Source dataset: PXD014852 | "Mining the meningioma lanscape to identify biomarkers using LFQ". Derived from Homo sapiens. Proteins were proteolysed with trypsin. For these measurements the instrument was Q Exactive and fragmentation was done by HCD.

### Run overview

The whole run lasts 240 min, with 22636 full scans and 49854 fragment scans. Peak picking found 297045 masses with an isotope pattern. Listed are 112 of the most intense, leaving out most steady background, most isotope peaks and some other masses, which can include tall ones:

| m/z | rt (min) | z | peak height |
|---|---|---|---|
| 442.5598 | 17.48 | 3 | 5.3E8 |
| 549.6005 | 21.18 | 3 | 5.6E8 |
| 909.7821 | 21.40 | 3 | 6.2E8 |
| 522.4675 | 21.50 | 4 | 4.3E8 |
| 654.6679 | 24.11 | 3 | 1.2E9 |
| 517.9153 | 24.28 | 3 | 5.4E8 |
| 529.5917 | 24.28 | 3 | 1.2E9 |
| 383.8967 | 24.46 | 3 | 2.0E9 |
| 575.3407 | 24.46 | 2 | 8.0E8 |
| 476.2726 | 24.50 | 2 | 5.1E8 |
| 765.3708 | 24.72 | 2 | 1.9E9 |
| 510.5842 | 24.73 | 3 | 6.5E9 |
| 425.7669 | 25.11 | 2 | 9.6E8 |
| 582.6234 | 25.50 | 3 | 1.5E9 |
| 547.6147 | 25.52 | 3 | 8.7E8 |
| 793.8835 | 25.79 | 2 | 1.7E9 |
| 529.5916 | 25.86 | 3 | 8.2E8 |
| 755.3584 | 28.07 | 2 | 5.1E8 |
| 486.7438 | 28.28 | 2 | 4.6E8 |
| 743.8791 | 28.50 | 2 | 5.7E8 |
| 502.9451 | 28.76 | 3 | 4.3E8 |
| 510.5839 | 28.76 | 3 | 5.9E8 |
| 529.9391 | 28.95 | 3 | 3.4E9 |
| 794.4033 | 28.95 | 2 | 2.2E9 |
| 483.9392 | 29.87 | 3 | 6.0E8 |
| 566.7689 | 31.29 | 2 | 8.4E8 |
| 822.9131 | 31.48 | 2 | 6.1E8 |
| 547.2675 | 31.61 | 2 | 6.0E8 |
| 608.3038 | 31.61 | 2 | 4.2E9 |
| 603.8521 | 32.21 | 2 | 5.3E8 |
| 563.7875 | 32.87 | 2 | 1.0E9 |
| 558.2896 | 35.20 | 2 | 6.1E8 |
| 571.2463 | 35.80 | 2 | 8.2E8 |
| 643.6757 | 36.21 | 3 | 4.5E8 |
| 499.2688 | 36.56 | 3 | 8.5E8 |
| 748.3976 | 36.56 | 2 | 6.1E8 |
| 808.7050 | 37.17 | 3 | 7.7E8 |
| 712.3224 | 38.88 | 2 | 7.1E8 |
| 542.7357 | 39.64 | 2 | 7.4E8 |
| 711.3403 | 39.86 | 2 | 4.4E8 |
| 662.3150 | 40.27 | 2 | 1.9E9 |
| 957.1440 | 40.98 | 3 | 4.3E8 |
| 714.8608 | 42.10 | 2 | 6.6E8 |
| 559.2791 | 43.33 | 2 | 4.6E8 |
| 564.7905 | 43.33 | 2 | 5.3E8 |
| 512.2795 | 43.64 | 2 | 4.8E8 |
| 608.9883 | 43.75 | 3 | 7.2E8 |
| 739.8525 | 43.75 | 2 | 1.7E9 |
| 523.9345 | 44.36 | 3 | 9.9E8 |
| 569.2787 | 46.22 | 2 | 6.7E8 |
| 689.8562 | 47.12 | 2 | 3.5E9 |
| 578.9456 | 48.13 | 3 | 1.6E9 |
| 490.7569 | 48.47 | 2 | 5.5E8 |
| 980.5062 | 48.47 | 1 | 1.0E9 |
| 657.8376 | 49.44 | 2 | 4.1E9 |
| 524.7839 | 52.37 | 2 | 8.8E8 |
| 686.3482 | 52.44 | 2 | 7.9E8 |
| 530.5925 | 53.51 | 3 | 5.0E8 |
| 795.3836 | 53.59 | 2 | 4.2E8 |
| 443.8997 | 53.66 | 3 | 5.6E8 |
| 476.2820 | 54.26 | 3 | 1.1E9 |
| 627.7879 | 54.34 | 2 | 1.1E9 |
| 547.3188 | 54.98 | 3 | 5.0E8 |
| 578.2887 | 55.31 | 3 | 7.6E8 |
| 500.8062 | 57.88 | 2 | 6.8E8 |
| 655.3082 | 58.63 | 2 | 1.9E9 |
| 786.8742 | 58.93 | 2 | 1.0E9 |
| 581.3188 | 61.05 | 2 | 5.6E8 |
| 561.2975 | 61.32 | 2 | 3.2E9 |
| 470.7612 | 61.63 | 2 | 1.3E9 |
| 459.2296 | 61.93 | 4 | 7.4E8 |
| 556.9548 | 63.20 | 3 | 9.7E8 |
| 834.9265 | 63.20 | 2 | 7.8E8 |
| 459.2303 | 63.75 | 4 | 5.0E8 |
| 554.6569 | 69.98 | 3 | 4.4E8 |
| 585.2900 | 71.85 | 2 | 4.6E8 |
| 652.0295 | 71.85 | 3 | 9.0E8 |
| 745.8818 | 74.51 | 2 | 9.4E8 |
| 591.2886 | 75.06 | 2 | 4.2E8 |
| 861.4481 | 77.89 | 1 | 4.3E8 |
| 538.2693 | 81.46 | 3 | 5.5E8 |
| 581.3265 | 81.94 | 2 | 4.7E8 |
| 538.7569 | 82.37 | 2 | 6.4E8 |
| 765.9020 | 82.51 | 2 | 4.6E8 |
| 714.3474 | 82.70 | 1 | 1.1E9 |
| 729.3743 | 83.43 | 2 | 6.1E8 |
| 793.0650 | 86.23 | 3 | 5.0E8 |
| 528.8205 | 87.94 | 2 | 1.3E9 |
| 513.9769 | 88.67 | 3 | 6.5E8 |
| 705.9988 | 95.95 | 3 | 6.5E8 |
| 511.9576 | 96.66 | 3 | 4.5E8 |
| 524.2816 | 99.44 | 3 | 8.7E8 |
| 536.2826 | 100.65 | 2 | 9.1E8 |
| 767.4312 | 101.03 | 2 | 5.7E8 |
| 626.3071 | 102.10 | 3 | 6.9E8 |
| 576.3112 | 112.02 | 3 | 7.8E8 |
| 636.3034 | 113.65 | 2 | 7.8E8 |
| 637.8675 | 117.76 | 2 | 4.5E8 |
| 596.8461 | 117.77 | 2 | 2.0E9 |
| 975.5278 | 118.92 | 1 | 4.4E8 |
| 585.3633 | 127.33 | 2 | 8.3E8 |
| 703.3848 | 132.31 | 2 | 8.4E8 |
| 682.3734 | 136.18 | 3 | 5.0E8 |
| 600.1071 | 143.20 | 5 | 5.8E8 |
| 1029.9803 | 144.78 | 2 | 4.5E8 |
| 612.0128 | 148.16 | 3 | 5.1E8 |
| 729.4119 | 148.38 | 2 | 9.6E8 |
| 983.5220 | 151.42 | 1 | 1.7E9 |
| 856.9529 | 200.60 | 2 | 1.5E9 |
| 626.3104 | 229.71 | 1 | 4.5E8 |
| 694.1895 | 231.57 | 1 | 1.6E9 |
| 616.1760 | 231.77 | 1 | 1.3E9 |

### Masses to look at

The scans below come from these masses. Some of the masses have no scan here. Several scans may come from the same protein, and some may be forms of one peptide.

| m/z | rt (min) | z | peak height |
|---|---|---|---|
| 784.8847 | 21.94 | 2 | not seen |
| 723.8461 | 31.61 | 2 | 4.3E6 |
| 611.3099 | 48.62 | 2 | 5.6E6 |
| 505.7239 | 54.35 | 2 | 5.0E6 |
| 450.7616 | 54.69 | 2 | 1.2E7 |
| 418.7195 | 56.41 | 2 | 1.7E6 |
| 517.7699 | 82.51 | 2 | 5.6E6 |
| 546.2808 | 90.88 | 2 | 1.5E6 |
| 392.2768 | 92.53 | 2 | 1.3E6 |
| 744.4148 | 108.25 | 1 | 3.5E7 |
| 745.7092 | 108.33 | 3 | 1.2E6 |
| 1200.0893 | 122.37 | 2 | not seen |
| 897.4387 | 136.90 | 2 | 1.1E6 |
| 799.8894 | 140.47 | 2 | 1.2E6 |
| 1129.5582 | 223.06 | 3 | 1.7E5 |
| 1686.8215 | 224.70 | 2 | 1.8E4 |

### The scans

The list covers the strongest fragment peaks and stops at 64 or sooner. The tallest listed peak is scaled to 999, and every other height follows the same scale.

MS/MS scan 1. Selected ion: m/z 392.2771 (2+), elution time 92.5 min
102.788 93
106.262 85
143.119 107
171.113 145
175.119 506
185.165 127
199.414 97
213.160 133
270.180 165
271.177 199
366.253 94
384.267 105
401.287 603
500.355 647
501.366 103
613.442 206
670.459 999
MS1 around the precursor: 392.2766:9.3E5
Top candidate: LGLVLLR [moderate, 70%] or VALVLLR [very weak, 30%]
The fragments do not clearly separate these candidates.
Annotation under the best match: 143.119 (a_2), 171.113 (b_2), 175.119 (y_1), 185.165 (internal-LV-CO), 213.160 (internal-LV), 270.180 (internal-GLV), 271.177 (y_2-NH3), 401.287 (y_3), 500.355 (y_4), 613.442 (y_5), 670.459 (y_6)

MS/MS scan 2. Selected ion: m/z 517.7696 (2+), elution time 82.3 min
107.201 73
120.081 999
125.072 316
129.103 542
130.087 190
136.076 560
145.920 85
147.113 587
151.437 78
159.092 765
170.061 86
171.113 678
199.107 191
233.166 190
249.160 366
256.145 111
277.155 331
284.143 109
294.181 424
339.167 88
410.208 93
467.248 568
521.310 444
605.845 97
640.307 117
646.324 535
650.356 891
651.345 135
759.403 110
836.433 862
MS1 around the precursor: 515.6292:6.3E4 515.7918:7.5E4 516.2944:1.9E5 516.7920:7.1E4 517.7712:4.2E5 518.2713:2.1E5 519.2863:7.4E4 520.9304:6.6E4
Top candidate: TPWEGGLFK [very strong, 99%]
Annotation: 120.081 (imm F), 129.103 (y_1-H2O), 130.087 (y_1-NH3), 147.113 (y_1), 159.092 (imm W), 171.113 (a_2), 199.107 (b_2), 256.145 (internal-PW-CO), 277.155 (y_2-NH3), 284.143 (internal-PW), 294.181 (y_2), 410.208 (y_7-NH3++), 467.248 (y_8++), 521.310 (y_5), 640.307 (internal-PWEGGL), 650.356 (y_6), 836.433 (y_7)

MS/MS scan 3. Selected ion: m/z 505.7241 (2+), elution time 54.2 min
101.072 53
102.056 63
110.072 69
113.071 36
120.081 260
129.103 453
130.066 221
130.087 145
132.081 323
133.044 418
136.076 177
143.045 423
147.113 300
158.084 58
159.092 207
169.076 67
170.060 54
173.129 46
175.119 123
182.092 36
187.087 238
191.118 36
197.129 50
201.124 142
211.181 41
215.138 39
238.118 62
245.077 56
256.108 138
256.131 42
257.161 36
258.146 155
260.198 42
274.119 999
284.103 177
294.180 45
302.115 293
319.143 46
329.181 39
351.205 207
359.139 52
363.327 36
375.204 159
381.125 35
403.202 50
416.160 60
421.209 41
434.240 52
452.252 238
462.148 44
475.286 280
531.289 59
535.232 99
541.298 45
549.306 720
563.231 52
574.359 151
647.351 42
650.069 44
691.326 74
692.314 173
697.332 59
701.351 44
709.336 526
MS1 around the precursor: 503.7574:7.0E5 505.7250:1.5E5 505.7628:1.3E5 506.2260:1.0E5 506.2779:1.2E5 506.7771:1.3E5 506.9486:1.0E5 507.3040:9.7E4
Top candidate: DWC[Carbamidomethyl]PTGFK [very strong, 99%]
Annotation: 120.081 (imm F), 129.103 (y_1-H2O), 130.087 (y_1-NH3), 133.044 (imm C(cam)), 147.113 (y_1), 159.092 (imm W), 238.118 (internal-PTG-H2O), 256.131 (internal-PTG), 274.119 (a_2), 284.103 (b_2-H2O), 294.180 (y_2), 302.115 (b_2), 351.205 (y_3), 359.139 (internal-C[Carbamidomethyl]PT), 403.202 (internal-PTGF), 416.160 (internal-C[Carbamidomethyl]PTG), 434.240 (y_4-H2O), 452.252 (y_4), 462.148 (b_3), 531.289 (y_5-H2O), 549.306 (y_5), 691.326 (y_6-H2O), 692.314 (y_6-NH3), 709.336 (y_6)

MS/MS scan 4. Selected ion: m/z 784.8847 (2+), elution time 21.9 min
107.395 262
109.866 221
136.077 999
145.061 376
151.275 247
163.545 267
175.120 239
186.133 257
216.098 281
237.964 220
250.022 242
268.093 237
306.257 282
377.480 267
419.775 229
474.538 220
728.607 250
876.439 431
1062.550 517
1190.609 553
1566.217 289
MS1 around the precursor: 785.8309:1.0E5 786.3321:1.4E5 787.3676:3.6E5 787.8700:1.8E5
Top candidate: SGAYGASVSDEELKR [strong, 90%]
Annotation: 136.077 (imm Y), 145.061 (b_2), 175.120 (y_1), 216.098 (b_3), 876.439 (y_7), 1062.550 (y_9), 1190.609 (y_11)

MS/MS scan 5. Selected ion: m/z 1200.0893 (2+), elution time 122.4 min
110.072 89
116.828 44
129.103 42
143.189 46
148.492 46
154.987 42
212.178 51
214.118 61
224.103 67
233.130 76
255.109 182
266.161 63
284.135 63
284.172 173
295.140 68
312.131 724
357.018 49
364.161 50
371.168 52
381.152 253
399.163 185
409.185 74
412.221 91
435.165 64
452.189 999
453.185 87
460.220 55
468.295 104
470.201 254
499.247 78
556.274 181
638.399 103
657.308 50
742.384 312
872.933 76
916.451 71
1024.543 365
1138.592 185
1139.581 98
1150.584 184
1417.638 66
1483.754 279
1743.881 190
Top candidate: [Carbamyl]-GGPGSAVSPYPTFNPSSDVAALHK [weak, 40%]
Annotation: 110.072 (imm H), 129.103 (y_1-H2O), 255.109 (b_3), 266.161 (y_2-H2O), 284.135 (a_4), 284.172 (y_2), 312.131 (b_4), 371.168 (a_5), 381.152 (b_5-H2O), 399.163 (b_5), 412.221 (internal-PGSAV), 452.189 (b_6-H2O), 460.220 (internal-PTFN), 468.295 (y_4), 470.201 (b_6), 638.399 (y_6), 742.384 (y_14++), 1024.543 (y_10), 1138.592 (y_11), 1483.754 (y_14), 1743.881 (y_16)

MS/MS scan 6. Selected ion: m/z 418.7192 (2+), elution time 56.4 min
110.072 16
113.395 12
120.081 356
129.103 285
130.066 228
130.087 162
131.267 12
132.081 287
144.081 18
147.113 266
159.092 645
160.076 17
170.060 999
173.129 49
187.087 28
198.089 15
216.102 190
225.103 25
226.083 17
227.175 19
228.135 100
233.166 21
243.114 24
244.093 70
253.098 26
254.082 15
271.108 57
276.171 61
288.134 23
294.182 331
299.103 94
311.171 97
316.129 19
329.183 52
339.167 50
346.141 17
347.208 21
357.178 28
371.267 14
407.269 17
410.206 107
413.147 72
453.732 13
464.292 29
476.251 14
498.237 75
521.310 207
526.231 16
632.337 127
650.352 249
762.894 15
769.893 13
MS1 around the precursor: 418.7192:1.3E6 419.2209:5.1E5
Against scan 2, this peptide measures about 198.10 Da lighter. Shared peaks include that scan's y_1, y_2, y_5 and y_6.
Top candidate: WEGGLFK [very strong, 99%]
Annotation: 120.081 (imm F), 129.103 (y_1-H2O), 130.087 (y_1-NH3), 147.113 (y_1), 159.092 (imm W), 226.083 (internal-EGG-H2O), 228.135 (internal-GGL), 244.093 (internal-EGG), 276.171 (y_2-H2O), 288.134 (a_2), 294.182 (y_2), 316.129 (b_2), 357.178 (internal-EGGL), 407.269 (y_3), 410.206 (precursor-NH3++), 464.292 (y_4), 521.310 (y_5), 632.337 (y_6-H2O), 650.352 (y_6)

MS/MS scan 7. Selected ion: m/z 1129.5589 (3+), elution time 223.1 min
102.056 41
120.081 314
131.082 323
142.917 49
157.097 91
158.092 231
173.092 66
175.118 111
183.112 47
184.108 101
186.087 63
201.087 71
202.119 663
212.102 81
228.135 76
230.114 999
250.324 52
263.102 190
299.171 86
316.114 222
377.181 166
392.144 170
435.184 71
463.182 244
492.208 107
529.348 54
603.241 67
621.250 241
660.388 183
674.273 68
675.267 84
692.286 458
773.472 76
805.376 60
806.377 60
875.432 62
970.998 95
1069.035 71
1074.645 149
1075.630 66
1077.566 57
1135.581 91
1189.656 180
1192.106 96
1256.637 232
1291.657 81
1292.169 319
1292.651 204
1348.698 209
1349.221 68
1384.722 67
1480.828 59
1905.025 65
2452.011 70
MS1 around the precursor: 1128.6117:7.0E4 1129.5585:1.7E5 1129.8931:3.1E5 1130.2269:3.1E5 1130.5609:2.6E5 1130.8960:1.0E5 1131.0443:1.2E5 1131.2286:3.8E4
Top candidate: [Carbamidomethyl]-TAFDEAIAELDTLNEESYKDSTLIMQLLR [moderate, 75%]
Annotation: 102.056 (imm E), 120.081 (imm F), 131.082 (a_1), 158.092 (y_1-NH3), 173.092 (internal-EA-CO), 175.118 (y_1), 201.087 (internal-EA), 202.119 (a_2), 212.102 (b_2-H2O), 228.135 (internal-LN), 230.114 (b_2), 263.102 (internal-FD), 316.114 (internal-DEA), 377.181 (b_3), 392.144 (internal-FDE), 463.182 (internal-AFDE), 492.208 (b_4), 529.348 (y_4), 603.241 (b_5-H2O), 621.250 (b_5), 660.388 (y_5), 674.273 (b_6-H2O), 692.286 (b_6), 773.472 (y_6), 805.376 (b_7), 806.377 (b_7 iso1), 1069.035 (y_18-NH3++), 1074.645 (y_9), 1077.566 (y_18++), 1189.656 (y_10), 1291.657 (y_22++), 1480.828 (y_12)

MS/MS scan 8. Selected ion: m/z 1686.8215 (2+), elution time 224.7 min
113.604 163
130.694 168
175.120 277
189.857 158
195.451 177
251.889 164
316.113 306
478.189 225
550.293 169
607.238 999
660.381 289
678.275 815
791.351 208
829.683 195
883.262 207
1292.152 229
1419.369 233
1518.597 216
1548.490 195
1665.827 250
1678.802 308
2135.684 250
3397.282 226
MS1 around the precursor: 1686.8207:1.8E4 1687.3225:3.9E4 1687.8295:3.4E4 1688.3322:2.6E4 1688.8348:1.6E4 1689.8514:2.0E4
Top candidate: [Carbamyl]-TAFDEAIAELDTLNEESYKDSTLIMQLLR [weak, 40%]
Annotation: 175.120 (y_1), 316.113 (internal-DEA), 478.189 (b_4), 607.238 (b_5), 660.381 (y_5), 678.275 (b_6), 791.351 (b_7)

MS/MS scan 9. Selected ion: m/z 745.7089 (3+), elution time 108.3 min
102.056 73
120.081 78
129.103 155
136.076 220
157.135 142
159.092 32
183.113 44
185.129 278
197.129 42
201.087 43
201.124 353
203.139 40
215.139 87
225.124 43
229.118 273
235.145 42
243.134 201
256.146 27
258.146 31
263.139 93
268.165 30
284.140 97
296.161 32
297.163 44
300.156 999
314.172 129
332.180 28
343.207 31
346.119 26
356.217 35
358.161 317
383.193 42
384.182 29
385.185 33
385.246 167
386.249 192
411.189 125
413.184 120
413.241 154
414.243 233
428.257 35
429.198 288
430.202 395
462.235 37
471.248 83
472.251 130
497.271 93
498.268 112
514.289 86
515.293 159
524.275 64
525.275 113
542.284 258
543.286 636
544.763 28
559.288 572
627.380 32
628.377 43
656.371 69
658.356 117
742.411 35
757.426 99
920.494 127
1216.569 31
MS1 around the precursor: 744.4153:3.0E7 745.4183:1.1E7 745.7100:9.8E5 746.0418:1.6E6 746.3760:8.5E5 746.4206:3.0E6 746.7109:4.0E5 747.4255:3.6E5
Top candidate: KLGQSLDC[Carbamidomethyl]NAEVYVVPWEK [very strong, 99%]
Annotation: 102.056 (imm E), 129.103 (y_1-H2O), 136.076 (imm Y), 159.092 (imm W), 258.146 (y_2-H2O), 462.235 (y_3), 497.271 (b_5-NH3), 559.288 (y_4), 627.380 (b_6), 658.356 (y_5), 742.411 (b_7), 757.426 (y_6), 920.494 (y_7), 1216.569 (b_11)

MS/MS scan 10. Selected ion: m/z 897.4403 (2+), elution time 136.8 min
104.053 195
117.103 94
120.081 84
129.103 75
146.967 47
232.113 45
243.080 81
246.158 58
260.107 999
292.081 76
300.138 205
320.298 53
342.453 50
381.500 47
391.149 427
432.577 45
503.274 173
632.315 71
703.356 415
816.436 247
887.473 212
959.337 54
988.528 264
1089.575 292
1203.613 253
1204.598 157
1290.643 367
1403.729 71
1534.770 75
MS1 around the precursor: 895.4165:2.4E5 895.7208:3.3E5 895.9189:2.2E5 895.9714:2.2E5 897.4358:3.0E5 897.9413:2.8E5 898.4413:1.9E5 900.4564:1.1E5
Top candidate: VC[Carbamidomethyl]MLSNTTAIAEAWAR [very strong, 99%]
Annotation: 104.053 (imm M), 232.113 (a_2), 246.158 (y_2), 260.107 (b_2), 292.081 (internal-C[Carbamidomethyl]M), 391.149 (b_3), 503.274 (y_4), 632.315 (y_5), 703.356 (y_6), 816.436 (y_7), 887.473 (y_8), 988.528 (y_9), 1089.575 (y_10), 1203.613 (y_11), 1290.643 (y_12), 1403.729 (y_13), 1534.770 (y_14)

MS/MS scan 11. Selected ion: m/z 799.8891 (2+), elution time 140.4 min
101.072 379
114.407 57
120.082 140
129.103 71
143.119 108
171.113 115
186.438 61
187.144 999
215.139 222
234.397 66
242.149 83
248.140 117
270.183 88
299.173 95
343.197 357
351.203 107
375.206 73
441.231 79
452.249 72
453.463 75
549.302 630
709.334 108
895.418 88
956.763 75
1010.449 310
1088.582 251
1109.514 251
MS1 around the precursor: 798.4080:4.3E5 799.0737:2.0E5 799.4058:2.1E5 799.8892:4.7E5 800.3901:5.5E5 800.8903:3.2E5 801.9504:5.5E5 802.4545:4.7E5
Relative to scan 3, the neutral mass is about 588.33 Da heavier. Shared peaks include that scan's y_3, y_4, y_5 and y_6.
Top candidate: TIQFVDWC[Carbamidomethyl]PTGFK [very strong, 99%]
Annotation: 101.072 (imm Q), 120.082 (imm F), 129.103 (y_1-H2O), 187.144 (a_2), 215.139 (b_2), 242.149 (internal-IQ), 343.197 (b_3), 351.203 (y_3), 375.206 (internal-QFV), 452.249 (y_4), 549.302 (y_5), 709.334 (y_6), 895.418 (y_7), 1010.449 (y_8), 1109.514 (y_9)

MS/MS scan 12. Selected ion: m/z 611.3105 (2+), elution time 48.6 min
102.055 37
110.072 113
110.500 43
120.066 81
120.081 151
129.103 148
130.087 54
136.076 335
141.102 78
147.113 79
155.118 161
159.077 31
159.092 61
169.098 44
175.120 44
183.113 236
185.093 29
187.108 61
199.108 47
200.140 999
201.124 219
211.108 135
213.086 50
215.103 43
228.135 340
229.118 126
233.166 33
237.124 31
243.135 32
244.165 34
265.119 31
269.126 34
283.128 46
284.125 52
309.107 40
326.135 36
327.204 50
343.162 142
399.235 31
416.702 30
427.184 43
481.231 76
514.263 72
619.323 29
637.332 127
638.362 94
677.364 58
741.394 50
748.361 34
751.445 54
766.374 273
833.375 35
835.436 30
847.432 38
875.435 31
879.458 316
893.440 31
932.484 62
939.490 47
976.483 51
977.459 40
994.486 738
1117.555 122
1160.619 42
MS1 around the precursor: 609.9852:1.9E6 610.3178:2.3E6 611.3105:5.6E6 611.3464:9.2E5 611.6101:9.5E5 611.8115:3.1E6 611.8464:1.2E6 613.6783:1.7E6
Top candidate: NLDIERPTYT [very strong, 99%]
Annotation: 102.055 (y_1-H2O), 120.066 (y_1), 136.076 (imm Y), 199.108 (internal-PT), 200.140 (a_2), 201.124 (internal-LD-CO), 211.108 (b_2-NH3), 228.135 (b_2), 229.118 (internal-LD), 243.135 (internal-IE), 265.119 (y_2-H2O), 283.128 (y_2), 326.135 (b_3-NH3), 343.162 (b_3), 399.235 (internal-IER), 481.231 (y_4), 514.263 (internal-DIER), 619.323 (y_5-H2O), 637.332 (y_5), 741.394 (b_6), 748.361 (y_6-H2O), 766.374 (y_6), 879.458 (y_7), 939.490 (b_8), 976.483 (y_8-H2O), 977.459 (y_8-NH3), 994.486 (y_8)

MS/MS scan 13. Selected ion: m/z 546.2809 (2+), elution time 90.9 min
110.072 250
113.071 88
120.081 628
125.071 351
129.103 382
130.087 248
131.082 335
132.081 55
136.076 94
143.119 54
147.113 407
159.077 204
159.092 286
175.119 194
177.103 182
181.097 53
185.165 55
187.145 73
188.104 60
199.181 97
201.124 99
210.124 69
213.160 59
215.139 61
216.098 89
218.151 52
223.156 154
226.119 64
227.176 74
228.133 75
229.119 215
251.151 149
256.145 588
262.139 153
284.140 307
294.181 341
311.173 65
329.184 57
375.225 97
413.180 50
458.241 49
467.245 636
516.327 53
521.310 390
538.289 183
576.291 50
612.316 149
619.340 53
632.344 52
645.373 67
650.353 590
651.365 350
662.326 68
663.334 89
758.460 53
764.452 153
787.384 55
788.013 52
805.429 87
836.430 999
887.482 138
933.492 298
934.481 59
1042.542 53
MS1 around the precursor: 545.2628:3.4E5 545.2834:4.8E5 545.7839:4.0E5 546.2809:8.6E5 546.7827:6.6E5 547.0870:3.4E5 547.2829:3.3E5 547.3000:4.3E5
Relative to scan 2, this peptide measures about 57.02 Da heavier. Shared peaks include scan 2's y_1, y_2, y_5, y_6, y_7 and y_8++.
Top candidate: GTPWEGGLFK [very strong, 99%]
Annotation: 120.081 (imm F), 129.103 (y_1-H2O), 130.087 (y_1-NH3), 131.082 (a_2), 147.113 (y_1), 159.077 (b_2), 159.092 (imm W), 228.133 (a_3), 256.145 (internal-PW-CO), 284.140 (internal-PW), 294.181 (y_2), 413.180 (internal-PWE), 458.241 (y_8-H2O++), 467.245 (y_8++), 521.310 (y_5), 632.344 (y_6-H2O), 650.353 (y_6), 836.430 (y_7), 933.492 (y_8)

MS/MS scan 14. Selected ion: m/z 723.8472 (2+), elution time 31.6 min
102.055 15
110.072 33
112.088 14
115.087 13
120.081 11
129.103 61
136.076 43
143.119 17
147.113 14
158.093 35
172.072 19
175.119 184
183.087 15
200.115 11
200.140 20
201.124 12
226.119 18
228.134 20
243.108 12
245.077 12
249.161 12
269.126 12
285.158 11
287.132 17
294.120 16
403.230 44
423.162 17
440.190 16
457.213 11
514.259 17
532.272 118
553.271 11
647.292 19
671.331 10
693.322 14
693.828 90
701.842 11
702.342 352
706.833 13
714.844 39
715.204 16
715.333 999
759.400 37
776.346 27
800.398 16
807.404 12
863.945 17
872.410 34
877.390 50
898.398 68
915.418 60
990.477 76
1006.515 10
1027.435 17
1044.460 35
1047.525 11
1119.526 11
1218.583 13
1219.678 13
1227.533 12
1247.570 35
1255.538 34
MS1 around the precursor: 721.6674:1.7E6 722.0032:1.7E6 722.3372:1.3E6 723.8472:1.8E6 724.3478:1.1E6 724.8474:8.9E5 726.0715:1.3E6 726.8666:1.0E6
Top candidate: [Carbamyl]-RAGELTEDEVER [strong, 90%]
Annotation: 102.055 (imm E), 112.088 (imm R-NH3), 158.093 (y_1-NH3), 175.119 (y_1), 200.115 (b_1), 245.077 (internal-ED), 287.132 (y_2-NH3), 403.230 (y_3), 440.190 (b_4-NH3), 457.213 (b_4), 514.259 (y_4-H2O), 532.272 (y_4), 553.271 (b_5-NH3), 647.292 (y_5), 714.844 (precursor-H2O++), 715.333 (precursor-NH3++), 776.346 (y_6), 800.398 (b_7), 877.390 (y_7), 898.398 (b_8-NH3), 915.418 (b_8), 990.477 (y_8), 1027.435 (b_9-NH3), 1044.460 (b_9), 1119.526 (y_9), 1247.570 (y_11), 1255.538 (b_11-NH3)

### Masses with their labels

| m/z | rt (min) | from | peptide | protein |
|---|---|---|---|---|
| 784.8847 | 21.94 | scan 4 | SGAYGASVSDEELKR | CHCHD3 |
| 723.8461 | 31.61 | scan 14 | [Carbamyl]-RAGELTEDEVER | RPS18 |
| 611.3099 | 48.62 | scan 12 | NLDIERPTYT | TUBA1A (or a close relative) |
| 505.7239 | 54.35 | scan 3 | DWC[Carbamidomethyl]PTGFK | TUBA1A (or a close relative) |
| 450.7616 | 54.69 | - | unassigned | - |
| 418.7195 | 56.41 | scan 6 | WEGGLFK | UBE2I |
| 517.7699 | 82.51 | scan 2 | TPWEGGLFK | UBE2I |
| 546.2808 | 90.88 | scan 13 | GTPWEGGLFK | UBE2I |
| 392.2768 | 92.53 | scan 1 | LGLVLLR (uncertain) | SNRPB (or a close relative), if the peptide is right |
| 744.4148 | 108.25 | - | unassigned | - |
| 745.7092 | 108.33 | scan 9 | KLGQSLDC[Carbamidomethyl]NAEVYVVPWEK | KNG1 |
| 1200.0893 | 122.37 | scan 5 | [Carbamyl]-GGPGSAVSPYPTFNPSSDVAALHK (only a guess) | ANXA1, if the peptide is right |
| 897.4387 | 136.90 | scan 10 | VC[Carbamidomethyl]MLSNTTAIAEAWAR | TUBA1A (or a close relative) |
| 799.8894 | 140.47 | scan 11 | TIQFVDWC[Carbamidomethyl]PTGFK | TUBA1A (or a close relative) |
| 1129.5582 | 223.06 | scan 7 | [Carbamidomethyl]-TAFDEAIAELDTLNEESYKDSTLIMQLLR (uncertain) | YWHAB, if the peptide is right |
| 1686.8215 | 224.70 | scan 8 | [Carbamyl]-TAFDEAIAELDTLNEESYKDSTLIMQLLR (only a guess) | YWHAB, if the peptide is right |

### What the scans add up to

- Scans 2, 6 and 13: 3 peptides of SUMO-conjugating enzyme UBC9 (UBE2I, P63279). These scans cover residues 50-59 of its 158 residues.
- Scans 3, 10, 11 and 12: 4 peptides of Tubulin alpha-1A chain (TUBA1A, Q71U36). These scans cover residues 216-225, 340-352 and 375-390 of its 451 residues. Each could also come from a close relative.